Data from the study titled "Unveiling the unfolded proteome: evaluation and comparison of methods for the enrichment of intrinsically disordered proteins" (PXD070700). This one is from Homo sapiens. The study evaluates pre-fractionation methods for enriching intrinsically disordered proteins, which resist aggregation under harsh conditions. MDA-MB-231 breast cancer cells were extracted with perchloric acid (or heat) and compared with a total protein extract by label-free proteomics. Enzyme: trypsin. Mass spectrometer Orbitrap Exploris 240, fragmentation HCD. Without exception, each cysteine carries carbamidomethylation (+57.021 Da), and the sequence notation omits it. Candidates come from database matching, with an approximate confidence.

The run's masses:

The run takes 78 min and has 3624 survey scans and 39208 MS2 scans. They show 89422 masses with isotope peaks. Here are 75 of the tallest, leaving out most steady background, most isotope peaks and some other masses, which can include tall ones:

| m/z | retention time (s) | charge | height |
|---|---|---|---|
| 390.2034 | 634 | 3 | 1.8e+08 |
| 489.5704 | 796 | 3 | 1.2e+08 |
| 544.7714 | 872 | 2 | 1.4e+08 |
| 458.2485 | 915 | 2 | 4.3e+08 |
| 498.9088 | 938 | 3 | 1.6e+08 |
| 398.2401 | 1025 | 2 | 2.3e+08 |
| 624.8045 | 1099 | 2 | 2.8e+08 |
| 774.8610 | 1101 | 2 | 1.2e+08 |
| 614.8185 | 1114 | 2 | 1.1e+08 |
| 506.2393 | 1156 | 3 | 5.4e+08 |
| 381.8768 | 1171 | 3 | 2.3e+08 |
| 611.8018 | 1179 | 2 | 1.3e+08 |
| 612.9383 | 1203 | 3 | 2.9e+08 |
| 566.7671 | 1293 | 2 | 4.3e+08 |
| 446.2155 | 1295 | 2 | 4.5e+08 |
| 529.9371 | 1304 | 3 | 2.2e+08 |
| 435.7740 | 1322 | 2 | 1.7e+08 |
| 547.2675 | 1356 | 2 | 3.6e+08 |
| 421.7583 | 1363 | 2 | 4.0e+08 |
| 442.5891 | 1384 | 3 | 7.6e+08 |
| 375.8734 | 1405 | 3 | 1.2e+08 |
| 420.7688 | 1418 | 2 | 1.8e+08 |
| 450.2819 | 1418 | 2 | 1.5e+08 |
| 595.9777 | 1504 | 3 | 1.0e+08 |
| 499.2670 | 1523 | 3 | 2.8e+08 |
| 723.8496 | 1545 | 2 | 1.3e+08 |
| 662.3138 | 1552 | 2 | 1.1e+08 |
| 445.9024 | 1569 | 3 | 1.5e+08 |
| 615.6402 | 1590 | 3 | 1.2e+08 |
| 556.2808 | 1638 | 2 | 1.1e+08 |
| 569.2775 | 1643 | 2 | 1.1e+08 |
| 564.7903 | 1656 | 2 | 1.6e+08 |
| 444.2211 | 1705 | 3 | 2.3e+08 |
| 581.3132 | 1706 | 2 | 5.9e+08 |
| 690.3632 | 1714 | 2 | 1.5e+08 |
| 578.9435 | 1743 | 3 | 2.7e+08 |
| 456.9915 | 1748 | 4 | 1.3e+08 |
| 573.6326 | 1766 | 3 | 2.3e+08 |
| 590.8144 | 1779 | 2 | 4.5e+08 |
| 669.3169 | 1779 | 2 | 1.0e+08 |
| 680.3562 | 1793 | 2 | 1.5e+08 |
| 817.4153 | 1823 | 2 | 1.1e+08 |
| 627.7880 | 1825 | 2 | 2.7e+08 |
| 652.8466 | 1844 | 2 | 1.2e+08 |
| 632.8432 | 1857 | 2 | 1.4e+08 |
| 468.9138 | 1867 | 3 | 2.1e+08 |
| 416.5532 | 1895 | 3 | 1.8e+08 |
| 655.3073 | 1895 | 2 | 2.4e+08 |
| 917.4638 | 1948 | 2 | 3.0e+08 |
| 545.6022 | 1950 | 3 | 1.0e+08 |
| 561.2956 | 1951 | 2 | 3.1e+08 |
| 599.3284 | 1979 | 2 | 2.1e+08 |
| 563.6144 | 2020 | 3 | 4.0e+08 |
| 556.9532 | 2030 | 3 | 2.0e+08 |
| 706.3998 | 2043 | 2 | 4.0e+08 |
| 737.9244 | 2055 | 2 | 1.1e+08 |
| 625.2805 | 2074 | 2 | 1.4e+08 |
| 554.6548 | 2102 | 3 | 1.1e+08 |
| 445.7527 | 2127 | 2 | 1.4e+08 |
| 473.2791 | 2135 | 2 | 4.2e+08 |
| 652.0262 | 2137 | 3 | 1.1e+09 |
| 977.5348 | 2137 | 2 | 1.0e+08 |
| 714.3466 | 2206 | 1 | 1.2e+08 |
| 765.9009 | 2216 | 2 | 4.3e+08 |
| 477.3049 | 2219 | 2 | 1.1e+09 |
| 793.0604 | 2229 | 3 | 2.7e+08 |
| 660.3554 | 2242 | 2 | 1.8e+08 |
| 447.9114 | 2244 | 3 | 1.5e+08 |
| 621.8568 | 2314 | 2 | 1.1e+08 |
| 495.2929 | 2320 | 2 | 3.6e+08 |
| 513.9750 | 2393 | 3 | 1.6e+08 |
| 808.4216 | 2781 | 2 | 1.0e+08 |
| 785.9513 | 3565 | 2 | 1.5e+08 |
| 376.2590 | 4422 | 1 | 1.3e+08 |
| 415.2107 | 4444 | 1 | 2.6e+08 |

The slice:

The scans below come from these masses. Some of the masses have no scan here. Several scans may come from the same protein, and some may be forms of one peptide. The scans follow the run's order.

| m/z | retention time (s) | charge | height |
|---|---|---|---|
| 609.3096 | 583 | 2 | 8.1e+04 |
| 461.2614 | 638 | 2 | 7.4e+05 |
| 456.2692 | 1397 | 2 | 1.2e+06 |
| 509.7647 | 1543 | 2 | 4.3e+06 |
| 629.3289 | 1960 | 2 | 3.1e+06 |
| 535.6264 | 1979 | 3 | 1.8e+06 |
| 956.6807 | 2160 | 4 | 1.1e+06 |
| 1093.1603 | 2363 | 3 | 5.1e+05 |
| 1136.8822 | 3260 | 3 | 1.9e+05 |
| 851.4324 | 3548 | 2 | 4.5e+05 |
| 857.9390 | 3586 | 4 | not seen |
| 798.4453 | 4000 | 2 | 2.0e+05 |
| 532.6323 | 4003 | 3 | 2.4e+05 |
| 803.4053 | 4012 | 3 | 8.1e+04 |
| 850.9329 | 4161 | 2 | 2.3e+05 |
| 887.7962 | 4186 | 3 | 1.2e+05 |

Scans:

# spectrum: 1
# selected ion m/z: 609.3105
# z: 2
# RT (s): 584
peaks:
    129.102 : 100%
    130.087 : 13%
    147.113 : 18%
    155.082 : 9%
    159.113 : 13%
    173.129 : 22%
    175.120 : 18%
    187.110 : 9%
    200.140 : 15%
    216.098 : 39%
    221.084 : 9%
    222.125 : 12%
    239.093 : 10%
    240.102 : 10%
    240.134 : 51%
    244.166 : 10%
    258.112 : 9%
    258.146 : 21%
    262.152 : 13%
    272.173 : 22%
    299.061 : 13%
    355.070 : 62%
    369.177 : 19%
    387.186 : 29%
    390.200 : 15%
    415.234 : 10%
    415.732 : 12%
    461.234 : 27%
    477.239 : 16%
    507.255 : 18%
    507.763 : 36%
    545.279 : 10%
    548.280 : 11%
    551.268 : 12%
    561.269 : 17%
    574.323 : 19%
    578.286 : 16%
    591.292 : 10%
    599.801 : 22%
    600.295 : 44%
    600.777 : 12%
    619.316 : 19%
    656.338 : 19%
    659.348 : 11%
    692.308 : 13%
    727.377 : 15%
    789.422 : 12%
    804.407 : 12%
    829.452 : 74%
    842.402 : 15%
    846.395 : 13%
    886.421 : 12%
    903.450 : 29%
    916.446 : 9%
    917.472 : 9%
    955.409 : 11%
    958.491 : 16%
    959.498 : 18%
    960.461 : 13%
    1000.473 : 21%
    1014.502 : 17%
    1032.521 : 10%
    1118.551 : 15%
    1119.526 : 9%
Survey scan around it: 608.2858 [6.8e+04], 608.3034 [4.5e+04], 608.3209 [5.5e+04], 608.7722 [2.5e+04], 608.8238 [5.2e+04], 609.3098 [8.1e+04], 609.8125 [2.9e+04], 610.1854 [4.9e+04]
Identified fragments: 147.113 is y1; 390.200 is y3; 461.234 is y4; 574.323 is y5; 789.422 is y7; 903.450 is y8; 1118.551 is y10; 187.110 is b2; 129.102 is y1-H2O; 130.087 is y1-NH3; 258.146 is y2-H2O; 886.421 is y8-NH3; 1014.502 is y9-NH3; 507.255 is y9-H2O^2; 551.268 is y10-NH3^2; 159.113 is a2; 600.295 is p-H2O^2
Peptide call: VSQNSQLANEK (99%)

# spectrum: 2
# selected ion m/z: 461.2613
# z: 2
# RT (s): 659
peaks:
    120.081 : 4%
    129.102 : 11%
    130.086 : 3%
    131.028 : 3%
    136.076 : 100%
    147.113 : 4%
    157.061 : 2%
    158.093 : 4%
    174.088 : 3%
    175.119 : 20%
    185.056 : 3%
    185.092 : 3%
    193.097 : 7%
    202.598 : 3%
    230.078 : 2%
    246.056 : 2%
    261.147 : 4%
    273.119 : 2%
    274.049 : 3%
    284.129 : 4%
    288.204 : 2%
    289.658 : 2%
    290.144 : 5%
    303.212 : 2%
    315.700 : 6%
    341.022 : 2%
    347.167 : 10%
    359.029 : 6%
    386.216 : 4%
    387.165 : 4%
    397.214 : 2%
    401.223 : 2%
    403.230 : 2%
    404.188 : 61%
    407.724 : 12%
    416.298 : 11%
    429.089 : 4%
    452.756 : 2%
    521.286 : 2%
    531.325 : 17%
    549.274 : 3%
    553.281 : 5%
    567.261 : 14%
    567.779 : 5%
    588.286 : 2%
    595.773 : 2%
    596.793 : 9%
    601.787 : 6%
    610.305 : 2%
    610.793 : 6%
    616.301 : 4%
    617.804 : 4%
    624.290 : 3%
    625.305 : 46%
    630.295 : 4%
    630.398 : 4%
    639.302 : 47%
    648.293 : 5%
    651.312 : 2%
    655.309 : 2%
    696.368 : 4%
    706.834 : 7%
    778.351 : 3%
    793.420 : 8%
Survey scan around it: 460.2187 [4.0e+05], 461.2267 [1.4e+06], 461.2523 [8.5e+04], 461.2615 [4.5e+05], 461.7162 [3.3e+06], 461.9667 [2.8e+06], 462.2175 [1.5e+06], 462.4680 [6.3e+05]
Identified fragments: 175.119 is y1; 290.144 is y2; 403.230 is y3; 531.325 is y4; 793.420 is y6; 397.214 is y6^2; 158.093 is y1-NH3; 273.119 is y2-NH3; 120.081 is imm F
Peptide call: KDFKIDR (90%)

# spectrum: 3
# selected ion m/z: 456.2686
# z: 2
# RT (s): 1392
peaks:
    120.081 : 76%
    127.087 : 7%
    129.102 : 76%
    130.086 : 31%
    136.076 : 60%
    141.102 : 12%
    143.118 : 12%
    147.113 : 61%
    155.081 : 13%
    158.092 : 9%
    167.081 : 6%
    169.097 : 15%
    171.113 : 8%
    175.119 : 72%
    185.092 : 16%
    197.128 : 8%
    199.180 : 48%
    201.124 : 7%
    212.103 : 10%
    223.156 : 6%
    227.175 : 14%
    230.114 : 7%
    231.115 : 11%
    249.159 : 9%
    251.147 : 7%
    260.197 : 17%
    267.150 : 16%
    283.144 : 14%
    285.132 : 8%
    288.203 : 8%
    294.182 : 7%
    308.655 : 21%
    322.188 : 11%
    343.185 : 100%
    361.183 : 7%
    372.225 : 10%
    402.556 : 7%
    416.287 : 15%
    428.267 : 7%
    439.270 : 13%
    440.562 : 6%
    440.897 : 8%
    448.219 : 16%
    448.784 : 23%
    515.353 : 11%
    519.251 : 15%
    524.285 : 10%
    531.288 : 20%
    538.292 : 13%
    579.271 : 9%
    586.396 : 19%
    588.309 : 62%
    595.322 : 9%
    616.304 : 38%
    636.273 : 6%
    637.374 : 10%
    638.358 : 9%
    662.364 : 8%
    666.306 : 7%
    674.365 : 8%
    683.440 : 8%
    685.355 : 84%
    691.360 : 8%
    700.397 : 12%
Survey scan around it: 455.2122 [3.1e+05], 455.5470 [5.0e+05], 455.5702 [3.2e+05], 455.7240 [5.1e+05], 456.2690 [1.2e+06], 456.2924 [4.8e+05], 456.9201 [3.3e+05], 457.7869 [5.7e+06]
Identified fragments: 175.119 is y1; 361.183 is y3; 531.288 is y5; 588.309 is y6; 343.185 is y7^2; 227.175 is b2; 158.092 is y1-NH3; 199.180 is a2; 212.103 is internal PGG
Peptide call: IIPGGIADR (95%); alternatively IIPGGVAER (5%)

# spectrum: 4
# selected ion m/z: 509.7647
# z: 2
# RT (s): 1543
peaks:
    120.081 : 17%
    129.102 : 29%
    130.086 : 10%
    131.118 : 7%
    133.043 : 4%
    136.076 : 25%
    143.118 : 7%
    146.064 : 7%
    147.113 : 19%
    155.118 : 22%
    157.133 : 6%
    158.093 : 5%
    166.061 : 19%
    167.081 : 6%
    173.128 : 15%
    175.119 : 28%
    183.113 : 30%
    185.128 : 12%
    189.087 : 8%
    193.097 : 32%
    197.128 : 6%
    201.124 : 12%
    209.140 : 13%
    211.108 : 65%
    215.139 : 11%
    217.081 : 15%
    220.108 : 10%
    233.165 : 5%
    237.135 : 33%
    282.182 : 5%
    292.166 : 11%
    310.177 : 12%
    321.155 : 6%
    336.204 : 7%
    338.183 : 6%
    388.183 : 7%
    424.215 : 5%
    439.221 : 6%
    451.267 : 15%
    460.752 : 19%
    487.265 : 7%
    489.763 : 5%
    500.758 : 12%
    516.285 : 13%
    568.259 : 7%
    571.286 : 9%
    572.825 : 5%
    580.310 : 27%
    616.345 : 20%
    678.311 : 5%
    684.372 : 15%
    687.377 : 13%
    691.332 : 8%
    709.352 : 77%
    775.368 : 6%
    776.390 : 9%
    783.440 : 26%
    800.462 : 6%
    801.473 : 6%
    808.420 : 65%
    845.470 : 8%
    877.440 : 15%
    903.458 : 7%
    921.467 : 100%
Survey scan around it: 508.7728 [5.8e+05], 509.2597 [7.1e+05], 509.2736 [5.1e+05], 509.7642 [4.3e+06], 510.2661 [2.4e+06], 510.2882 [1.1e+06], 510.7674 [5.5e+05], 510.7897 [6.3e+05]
Identified fragments: 147.113 is y1; 310.177 is y2; 439.221 is y3; 776.390 is y6; 580.310 is b5; 709.352 is b6; 129.102 is y1-H2O; 130.086 is y1-NH3; 292.166 is y2-H2O; 215.139 is a2; 500.758 is p-H2O^2; 338.183 is internal LSH; 136.076 is imm Y
Peptide call: LELSHEYK (95%)
Probable co-eluting peptide: VHVIFNYK, charge 2, m/z 510.29; its peaks: 237.135 is b2; 336.204 is b3; 571.286 is y4; 684.372 is y5; 783.440 is y6

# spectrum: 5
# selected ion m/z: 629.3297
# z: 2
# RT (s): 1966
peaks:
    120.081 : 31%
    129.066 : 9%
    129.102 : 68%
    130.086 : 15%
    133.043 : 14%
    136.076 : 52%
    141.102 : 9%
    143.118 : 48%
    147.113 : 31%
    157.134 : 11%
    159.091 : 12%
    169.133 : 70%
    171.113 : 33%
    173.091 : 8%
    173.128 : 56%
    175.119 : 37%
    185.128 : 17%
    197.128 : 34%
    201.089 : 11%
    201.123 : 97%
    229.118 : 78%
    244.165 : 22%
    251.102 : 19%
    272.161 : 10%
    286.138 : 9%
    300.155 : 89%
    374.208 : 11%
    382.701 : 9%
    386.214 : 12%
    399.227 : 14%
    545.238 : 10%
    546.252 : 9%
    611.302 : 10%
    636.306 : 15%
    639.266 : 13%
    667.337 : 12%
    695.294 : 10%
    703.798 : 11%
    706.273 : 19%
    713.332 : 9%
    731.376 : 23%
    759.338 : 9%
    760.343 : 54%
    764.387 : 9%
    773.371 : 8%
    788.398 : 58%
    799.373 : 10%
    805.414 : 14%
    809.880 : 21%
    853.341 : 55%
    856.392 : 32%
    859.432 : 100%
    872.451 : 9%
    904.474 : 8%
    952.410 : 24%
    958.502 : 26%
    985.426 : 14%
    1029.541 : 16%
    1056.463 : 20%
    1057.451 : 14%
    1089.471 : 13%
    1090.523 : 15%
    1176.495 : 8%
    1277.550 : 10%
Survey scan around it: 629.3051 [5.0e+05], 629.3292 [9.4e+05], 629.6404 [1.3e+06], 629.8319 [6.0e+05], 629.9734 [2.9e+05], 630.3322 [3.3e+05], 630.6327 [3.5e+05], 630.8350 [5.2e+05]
Identified fragments: 147.113 is y1; 731.376 is y6; 788.398 is y7; 859.432 is y8; 958.502 is y9; 1029.541 is y10; 229.118 is b2; 300.155 is b3; 399.227 is b4; 129.102 is y1-H2O; 130.086 is y1-NH3; 201.123 is a2; 272.161 is a3
Peptide call: DLAVAGPEMQVK (99%)

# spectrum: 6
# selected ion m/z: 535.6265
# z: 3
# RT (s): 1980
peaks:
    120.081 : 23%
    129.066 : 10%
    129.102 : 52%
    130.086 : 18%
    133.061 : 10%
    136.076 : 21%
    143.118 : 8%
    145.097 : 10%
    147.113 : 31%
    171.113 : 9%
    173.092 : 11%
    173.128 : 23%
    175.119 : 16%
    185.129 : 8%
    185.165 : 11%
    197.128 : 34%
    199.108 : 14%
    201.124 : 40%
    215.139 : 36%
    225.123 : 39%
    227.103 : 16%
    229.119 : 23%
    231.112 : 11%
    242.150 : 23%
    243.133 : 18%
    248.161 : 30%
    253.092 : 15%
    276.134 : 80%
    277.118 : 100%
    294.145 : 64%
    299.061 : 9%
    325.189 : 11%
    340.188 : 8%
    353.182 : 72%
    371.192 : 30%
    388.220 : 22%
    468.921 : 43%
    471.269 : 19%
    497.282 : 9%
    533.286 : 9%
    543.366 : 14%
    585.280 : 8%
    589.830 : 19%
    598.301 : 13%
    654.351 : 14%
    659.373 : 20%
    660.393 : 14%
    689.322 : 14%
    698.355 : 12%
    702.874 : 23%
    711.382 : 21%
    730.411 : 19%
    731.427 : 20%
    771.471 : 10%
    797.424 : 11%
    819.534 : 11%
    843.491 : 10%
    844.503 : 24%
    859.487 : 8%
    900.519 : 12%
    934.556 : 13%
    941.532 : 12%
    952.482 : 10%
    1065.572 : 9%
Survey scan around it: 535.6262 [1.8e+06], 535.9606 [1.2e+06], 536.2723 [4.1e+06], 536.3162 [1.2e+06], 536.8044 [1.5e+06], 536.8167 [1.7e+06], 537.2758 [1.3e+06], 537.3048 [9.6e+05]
Identified fragments: 147.113 is y1; 248.161 is y2; 952.482 is y8; 1065.572 is y9; 533.286 is y9^2; 589.830 is y10^2; 654.351 is y11^2; 702.874 is y12^2; 468.921 is y12^3; 201.124 is b2; 129.102 is y1-H2O; 130.086 is y1-NH3; 173.128 is a2; 120.081 is imm F
Peptide call: LSPELLNTGRFETK (99%)
Probable co-eluting peptide: HDVVFLITK, charge 2, m/z 536.31; its peaks: 253.092 is b2; 598.301 is b5; 711.382 is b6; 819.534 is y7; 934.556 is y8

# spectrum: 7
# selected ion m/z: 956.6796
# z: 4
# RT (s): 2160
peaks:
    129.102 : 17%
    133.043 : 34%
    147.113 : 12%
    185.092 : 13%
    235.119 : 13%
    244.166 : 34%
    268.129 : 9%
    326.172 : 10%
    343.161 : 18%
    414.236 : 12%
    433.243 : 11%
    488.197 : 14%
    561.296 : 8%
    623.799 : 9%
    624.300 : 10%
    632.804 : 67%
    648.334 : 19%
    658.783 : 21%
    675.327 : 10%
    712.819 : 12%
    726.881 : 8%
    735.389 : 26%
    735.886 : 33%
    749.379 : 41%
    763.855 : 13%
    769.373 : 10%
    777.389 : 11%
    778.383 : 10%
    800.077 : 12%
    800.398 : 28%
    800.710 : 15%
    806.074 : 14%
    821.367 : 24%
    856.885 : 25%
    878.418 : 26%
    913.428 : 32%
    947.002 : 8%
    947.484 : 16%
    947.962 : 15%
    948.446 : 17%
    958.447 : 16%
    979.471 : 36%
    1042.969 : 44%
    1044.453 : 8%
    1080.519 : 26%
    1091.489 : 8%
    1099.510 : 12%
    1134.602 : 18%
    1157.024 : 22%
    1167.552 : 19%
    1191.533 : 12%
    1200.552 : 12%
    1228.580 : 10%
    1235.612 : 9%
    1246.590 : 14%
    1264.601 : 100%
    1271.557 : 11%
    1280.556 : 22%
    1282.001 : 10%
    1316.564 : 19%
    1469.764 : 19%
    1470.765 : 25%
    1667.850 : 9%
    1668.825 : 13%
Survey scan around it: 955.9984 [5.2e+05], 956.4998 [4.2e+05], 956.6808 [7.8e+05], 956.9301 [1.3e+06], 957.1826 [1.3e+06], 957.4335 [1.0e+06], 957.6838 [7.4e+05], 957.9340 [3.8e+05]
Identified fragments: 147.113 is y1; 433.243 is y4; 561.296 is y5; 648.334 is y6; 749.379 is y7; 878.418 is y8; 979.471 is y9; 1080.519 is y10; 1167.552 is y11; 1264.601 is y12; 632.804 is y12^2; 712.819 is y13^2; 675.327 is b6; 958.447 is b9; 1316.564 is b12; 658.783 is b12^2; 763.855 is b14^2; 821.367 is b15^2; 856.885 is b16^2; 913.428 is b17^2; 1042.969 is b20^2; 1099.510 is b21^2; 1157.024 is b22^2; 1200.552 is b23^2; 1280.556 is b24^2; 129.102 is y1-H2O; 1246.590 is y12-H2O; 623.799 is y12-H2O^2; 624.300 is y12-NH3^2; 1191.533 is b23-H2O^2; 1271.557 is b24-H2O^2; 185.092 is internal PS; 326.172 is internal DPI; 133.043 is imm C(cam)
Peptide call: SEDSKKPADDQDPIDALSGDLDSCPSTTETSQNTAK (99%)

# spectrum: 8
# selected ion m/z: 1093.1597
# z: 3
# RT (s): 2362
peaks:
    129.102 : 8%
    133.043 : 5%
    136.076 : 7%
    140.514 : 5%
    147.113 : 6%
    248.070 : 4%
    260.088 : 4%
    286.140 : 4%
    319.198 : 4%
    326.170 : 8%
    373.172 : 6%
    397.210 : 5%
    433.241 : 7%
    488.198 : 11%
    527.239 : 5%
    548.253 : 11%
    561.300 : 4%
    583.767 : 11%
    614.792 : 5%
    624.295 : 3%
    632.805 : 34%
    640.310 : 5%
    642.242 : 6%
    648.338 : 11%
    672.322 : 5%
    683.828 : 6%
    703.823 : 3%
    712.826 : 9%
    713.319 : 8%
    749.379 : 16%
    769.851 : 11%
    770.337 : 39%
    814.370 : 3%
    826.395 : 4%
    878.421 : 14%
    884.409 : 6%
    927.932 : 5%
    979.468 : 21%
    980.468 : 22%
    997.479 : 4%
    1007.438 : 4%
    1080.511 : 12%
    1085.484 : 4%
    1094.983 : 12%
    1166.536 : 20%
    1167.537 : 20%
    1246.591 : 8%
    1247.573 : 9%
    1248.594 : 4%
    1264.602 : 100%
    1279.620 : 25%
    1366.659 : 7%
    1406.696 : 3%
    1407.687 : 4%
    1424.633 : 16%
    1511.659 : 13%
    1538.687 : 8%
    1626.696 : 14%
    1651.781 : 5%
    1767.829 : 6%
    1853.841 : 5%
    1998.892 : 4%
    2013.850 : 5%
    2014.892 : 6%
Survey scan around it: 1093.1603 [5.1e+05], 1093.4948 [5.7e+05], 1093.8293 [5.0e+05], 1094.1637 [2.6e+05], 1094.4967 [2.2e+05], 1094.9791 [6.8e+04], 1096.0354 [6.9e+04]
Compared with scan 7, the neutral mass is about 546.23 Da lighter. Recurring here: that scan's y7, y8, y9, y10, y11, y12, y12^2 and y13^2. Shifted by that mass, divided by the ion's charge: scan 7's b12 to 770.337 (b7 here), b15^2 to 548.253 (b10^2 here), b16^2 to 583.767 (b11^2 here), b17^2 to 640.310 (b12^2 here), b20^2 to 769.851 (b15^2 here).
Identified fragments: 147.113 is y1; 319.198 is y3; 433.241 is y4; 561.300 is y5; 648.338 is y6; 749.379 is y7; 878.421 is y8; 979.468 is y9; 1080.511 is y10; 1167.537 is y11; 1264.602 is y12; 632.805 is y12^2; 1424.633 is y13; 712.826 is y13^2; 1511.659 is y14; 1626.696 is y15; 527.239 is b5; 770.337 is b7; 980.468 is b9; 548.253 is b10^2; 1166.536 is b11; 583.767 is b11^2; 1279.620 is b12; 640.310 is b12^2; 1366.659 is b13; 683.828 is b13^2; 1538.687 is b15; 769.851 is b15^2; 1651.781 is b16; 826.395 is b16^2; 1853.841 is b18; 2013.850 is b19; 1007.438 is b19^2; 129.102 is y1-H2O; 1246.591 is y12-H2O; 1247.573 is y12-NH3; 624.295 is y12-NH3^2; 703.823 is b14-NH3^2; 248.070 is internal SC; 260.088 is internal SGD; 286.140 is internal GDL; 326.170 is internal DPI; 373.172 is internal LSGD; 397.210 is internal PIDA; 133.043 is imm C(cam)
Peptide call: KPADDQDPIDALSGDLDSCPSTTETSQNTAK (99%)

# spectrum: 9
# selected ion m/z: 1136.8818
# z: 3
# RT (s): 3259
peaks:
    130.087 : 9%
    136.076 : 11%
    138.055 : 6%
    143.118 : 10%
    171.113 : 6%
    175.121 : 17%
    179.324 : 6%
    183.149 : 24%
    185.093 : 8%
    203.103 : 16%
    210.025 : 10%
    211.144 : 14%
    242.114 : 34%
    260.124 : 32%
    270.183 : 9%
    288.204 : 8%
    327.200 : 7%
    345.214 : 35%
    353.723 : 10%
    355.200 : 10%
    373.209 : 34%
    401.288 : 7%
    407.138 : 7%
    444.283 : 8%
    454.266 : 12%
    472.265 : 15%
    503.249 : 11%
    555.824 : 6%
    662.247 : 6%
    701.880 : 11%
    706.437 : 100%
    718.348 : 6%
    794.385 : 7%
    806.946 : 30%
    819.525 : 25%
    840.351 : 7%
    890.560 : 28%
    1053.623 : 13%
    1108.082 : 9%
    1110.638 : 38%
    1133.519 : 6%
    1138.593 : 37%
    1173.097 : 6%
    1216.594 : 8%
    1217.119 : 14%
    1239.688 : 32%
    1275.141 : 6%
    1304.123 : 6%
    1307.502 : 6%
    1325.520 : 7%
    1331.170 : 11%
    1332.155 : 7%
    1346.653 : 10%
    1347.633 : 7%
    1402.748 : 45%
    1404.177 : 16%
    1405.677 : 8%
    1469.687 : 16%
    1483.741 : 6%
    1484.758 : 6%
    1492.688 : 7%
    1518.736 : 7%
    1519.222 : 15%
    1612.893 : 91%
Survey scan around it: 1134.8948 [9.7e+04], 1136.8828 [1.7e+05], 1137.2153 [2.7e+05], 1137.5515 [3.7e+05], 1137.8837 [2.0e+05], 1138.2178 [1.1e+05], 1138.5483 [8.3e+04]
Identified fragments: 175.121 is y1; 1304.123 is y24^2; 1347.633 is y25^2; 1404.177 is y26^2; 136.076 is imm Y
Peptide call: SISTVNLSENSSVVIPPPDYLECLSM(ox)GAAADR (60%)

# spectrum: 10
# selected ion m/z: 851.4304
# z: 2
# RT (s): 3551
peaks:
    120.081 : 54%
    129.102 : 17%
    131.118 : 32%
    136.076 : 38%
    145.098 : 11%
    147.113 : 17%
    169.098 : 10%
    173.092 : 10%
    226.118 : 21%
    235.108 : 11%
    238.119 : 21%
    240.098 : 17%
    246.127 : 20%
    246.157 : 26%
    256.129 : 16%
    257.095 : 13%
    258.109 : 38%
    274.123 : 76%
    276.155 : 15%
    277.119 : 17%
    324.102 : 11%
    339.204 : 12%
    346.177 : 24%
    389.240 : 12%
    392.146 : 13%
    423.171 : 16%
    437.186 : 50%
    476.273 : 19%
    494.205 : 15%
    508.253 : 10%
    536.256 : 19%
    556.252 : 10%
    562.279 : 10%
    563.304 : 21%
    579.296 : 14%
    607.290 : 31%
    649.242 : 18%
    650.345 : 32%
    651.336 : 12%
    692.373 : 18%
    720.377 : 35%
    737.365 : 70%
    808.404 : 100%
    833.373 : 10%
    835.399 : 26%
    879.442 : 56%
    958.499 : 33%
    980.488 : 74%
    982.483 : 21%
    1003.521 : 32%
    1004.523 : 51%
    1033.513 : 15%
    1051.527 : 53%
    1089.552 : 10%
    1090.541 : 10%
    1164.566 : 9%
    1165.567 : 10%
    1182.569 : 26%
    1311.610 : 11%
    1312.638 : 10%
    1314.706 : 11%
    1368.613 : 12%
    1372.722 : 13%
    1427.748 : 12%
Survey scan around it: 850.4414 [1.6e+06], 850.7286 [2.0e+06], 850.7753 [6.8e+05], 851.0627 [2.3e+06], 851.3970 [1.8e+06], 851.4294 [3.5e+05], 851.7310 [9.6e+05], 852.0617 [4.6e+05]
Identified fragments: 147.113 is y1; 276.155 is y2; 389.240 is y3; 476.273 is y4; 556.252 is b9^2; 1311.610 is b11; 129.102 is y1-H2O; 120.081 is imm F
Peptide call: KM(ox)EEVTETFLSLEK picked at isotope +2 (60%)

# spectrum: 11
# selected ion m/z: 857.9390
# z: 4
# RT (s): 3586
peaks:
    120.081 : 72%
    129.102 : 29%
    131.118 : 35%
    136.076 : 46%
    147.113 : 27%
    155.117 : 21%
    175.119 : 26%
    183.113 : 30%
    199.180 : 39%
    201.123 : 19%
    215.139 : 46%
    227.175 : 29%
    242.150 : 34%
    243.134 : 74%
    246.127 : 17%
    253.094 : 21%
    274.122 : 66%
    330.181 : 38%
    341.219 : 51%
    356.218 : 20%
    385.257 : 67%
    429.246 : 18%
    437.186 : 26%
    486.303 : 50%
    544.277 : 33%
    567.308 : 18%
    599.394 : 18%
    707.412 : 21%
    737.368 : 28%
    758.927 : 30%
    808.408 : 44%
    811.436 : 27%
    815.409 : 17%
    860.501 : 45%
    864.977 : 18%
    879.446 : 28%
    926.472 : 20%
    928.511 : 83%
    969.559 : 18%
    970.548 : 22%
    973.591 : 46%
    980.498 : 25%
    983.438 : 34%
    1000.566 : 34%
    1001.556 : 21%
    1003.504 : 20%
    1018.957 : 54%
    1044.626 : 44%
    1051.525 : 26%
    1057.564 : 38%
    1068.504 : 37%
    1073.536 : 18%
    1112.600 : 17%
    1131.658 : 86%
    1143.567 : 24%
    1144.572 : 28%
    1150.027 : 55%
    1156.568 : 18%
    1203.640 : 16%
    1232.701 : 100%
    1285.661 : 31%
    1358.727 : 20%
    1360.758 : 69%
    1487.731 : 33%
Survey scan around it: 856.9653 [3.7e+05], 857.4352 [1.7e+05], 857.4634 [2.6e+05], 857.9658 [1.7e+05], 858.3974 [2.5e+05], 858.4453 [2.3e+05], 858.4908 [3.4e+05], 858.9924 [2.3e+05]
Identified fragments: 147.113 is y1; 341.219 is y3; 811.436 is y7; 926.472 is y8; 1156.568 is y10; 253.094 is b2; 1112.600 is b10; 758.927 is b14^2; 864.977 is b16^2; 129.102 is y1-H2O
Peptide call: HDPLPDPLKVPPPLPDPSSICMVDPEMLPPK (90%)
Probable co-eluting peptide: ELIQTSALNFLTPLR, charge 2, m/z 858.49; its peaks: 175.119 is y1; 243.134 is b2; 356.218 is b3; 385.257 is y3; 486.303 is y4; 860.501 is y7; 1044.626 is y9; 1131.658 is y10; 1232.701 is y11; 1360.758 is y12

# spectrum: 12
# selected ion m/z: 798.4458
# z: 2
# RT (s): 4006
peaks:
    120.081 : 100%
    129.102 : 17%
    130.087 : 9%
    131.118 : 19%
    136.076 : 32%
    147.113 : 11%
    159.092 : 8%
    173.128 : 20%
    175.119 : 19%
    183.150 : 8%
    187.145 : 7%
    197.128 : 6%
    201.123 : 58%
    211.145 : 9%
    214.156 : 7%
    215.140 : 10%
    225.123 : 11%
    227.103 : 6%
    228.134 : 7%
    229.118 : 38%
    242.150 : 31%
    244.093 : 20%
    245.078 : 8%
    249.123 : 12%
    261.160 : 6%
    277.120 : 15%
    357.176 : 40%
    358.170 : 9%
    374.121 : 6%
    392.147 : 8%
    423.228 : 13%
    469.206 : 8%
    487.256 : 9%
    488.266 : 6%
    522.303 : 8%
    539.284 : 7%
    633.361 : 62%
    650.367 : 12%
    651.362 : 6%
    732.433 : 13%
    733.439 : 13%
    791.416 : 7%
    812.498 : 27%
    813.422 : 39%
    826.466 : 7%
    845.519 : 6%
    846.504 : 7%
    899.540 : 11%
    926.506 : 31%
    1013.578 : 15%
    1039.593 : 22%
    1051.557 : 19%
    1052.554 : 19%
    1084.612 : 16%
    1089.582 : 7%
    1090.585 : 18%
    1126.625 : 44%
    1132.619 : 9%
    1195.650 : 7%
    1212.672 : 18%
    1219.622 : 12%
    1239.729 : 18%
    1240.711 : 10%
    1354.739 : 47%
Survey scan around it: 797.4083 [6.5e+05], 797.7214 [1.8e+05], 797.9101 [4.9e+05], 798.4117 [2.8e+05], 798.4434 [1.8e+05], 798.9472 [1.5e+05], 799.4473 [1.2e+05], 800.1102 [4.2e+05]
Identified fragments: 175.119 is y1; 522.303 is y4; 650.367 is y5; 813.422 is y6; 926.506 is y7; 1039.593 is y8; 1126.625 is y9; 1354.739 is y11; 242.150 is b2; 357.176 is b3; 225.123 is b2-NH3; 539.284 is b5-H2O; 214.156 is a2; 173.128 is internal LS-CO; 201.123 is internal LS; 229.118 is internal DL; 244.093 is internal QD; 261.160 is internal LF; 120.081 is imm F; 136.076 is imm Y
Peptide call: IQDLSLLYQLFSR (99%)

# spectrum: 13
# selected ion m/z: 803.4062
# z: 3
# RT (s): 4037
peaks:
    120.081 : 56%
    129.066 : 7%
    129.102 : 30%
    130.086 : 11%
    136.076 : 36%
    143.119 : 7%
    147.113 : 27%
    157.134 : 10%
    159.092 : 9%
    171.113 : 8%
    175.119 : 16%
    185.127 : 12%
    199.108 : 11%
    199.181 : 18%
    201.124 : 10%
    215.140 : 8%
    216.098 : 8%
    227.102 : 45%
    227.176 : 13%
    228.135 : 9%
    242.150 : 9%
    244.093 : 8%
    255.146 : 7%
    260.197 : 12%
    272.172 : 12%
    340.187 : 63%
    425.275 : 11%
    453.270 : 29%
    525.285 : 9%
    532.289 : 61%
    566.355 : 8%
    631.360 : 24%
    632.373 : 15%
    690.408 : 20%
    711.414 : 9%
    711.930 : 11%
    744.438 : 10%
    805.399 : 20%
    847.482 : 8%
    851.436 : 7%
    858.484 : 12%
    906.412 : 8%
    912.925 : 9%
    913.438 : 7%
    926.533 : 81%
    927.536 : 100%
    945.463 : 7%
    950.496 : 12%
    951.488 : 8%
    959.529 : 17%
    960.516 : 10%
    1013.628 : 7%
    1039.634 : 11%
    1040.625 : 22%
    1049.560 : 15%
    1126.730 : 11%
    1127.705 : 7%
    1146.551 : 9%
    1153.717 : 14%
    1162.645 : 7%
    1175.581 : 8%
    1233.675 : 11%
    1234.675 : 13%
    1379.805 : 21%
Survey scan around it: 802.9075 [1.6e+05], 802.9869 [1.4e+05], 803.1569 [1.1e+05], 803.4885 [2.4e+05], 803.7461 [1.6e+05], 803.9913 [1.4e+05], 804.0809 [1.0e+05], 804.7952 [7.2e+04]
Identified fragments: -
Peptide call: unassigned

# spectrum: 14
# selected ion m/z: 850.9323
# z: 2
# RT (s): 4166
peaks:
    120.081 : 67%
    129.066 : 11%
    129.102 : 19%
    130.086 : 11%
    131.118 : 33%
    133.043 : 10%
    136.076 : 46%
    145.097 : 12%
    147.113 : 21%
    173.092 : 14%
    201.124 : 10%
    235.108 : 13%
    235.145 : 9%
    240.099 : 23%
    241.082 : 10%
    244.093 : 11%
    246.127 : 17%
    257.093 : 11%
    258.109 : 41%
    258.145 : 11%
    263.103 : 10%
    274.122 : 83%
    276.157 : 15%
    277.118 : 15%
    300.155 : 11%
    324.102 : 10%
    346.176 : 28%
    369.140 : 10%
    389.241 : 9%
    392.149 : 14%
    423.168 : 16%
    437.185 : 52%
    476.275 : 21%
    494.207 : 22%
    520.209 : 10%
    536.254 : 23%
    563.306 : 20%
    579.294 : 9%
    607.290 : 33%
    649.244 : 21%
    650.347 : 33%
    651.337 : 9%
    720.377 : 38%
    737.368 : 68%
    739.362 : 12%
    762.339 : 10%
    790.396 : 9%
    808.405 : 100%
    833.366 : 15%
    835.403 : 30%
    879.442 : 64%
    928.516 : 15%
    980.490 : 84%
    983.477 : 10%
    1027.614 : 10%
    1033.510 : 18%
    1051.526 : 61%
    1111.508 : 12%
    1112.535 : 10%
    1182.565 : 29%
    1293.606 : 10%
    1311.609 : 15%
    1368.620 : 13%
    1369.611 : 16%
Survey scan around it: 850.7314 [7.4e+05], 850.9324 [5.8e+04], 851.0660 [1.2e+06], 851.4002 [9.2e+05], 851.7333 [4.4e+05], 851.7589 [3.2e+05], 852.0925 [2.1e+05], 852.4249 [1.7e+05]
Identified fragments: 147.113 is y1; 276.157 is y2; 389.241 is y3; 476.275 is y4; 1111.508 is b9; 1311.609 is b11; 129.102 is y1-H2O; 130.086 is y1-NH3; 258.145 is y2-H2O; 1293.606 is b11-H2O; 120.081 is imm F
Peptide call: KM(ox)EEVTETFLSLEK picked at isotope +1 (75%)

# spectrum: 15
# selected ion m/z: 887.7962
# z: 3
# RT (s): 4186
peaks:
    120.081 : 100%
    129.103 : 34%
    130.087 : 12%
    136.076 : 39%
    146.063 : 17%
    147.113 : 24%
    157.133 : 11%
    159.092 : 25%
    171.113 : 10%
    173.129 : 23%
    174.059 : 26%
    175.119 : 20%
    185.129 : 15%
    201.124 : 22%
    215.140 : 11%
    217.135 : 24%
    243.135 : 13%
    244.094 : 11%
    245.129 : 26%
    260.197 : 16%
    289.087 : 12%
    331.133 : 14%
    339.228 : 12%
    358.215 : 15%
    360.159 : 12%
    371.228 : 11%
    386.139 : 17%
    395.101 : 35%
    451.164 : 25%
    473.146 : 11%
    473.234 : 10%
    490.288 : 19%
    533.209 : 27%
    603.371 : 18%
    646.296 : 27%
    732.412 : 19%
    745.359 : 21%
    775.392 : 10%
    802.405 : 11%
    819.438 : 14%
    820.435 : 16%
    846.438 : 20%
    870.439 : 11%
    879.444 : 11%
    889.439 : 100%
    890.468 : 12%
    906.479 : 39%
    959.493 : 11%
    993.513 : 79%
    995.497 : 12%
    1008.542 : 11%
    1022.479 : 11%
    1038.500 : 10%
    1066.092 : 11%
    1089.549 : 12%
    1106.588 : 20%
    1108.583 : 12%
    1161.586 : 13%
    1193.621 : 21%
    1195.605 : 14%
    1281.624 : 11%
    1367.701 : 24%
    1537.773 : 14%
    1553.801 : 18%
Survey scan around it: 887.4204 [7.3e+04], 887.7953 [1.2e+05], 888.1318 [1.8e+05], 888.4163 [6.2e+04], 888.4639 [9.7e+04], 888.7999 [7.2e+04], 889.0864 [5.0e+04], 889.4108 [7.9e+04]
Identified fragments: 147.113 is y1; 260.197 is y2; 490.288 is y4; 603.371 is y5; 732.412 is y6; 819.438 is y7; 906.479 is y8; 993.513 is y9; 1106.588 is y10; 1193.621 is y11; 1367.701 is y13; 1553.801 is y15; 1008.542 is y19^2; 174.059 is b1; 289.087 is b2; 386.139 is b3; 533.209 is b4; 646.296 is b5; 745.359 is b6; 1108.583 is b9; 1195.605 is b10; 129.103 is y1-H2O; 130.087 is y1-NH3; 371.228 is y3-H2O; 802.405 is y7-NH3; 889.439 is y8-NH3; 1089.549 is y10-NH3; 1537.773 is b14-H2O; 146.063 is a1; 173.129 is internal SL-CO; 201.124 is internal SL; 215.140 is internal LT; 217.135 is internal PF-CO; 243.135 is internal EL; 245.129 is internal PF; 358.215 is internal PFL; 360.159 is internal DPF; 120.081 is imm F
Peptide call: (ac)-MDPFLVLLHSVSSSLSSSELTELK (99%)

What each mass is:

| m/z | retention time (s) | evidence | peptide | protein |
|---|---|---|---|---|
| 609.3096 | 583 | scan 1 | VSQNSQLANEK | ROCK1 |
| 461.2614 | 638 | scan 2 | KDFKIDR | ROCK1 |
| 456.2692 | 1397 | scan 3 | IIPGGIADR | LIN7C |
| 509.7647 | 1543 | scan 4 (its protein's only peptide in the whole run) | LELSHEYK | CHD8 (rests on one peptide) |
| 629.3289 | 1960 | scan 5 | DLAVAGPEMQVK | MVP |
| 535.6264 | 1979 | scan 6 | LSPELLNTGRFETK | HK2 |
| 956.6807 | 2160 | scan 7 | SEDSKKPADDQDPIDALSGDLDSCPSTTETSQNTAK | CAST |
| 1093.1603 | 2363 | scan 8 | KPADDQDPIDALSGDLDSCPSTTETSQNTAK | CAST |
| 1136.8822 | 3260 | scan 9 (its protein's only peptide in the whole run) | SISTVNLSENSSVVIPPPDYLECLSM(ox)GAAADR (uncertain) | BAIAP2L1, if the peptide is right (rests on one peptide) |
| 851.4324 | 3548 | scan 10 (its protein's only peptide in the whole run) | KM(ox)EEVTETFLSLEK picked at isotope +2 (uncertain) | NIN, if the peptide is right (rests on one peptide) |
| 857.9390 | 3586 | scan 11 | HDPLPDPLKVPPPLPDPSSICMVDPEMLPPK | MAP1S |
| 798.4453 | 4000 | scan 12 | IQDLSLLYQLFSR | CUL4B |
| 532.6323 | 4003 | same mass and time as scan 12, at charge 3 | IQDLSLLYQLFSR | CUL4B |
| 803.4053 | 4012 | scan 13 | not assigned | - |
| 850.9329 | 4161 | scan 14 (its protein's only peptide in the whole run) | KM(ox)EEVTETFLSLEK picked at isotope +1 (uncertain) | NIN, if the peptide is right (rests on one peptide) |
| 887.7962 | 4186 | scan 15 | (ac)-MDPFLVLLHSVSSSLSSSELTELK | FADD |

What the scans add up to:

- Scans 1 and 2: 2 peptides of Rho-associated protein kinase 1 (ROCK1, Q13464). These scans cover residues 529-539 and 1013-1019 of its 1354 residues.
- Scans 7 and 8: 2 peptides of Calpastatin (CAST, P20810). These scans cover residues 638-673 of its 708 residues.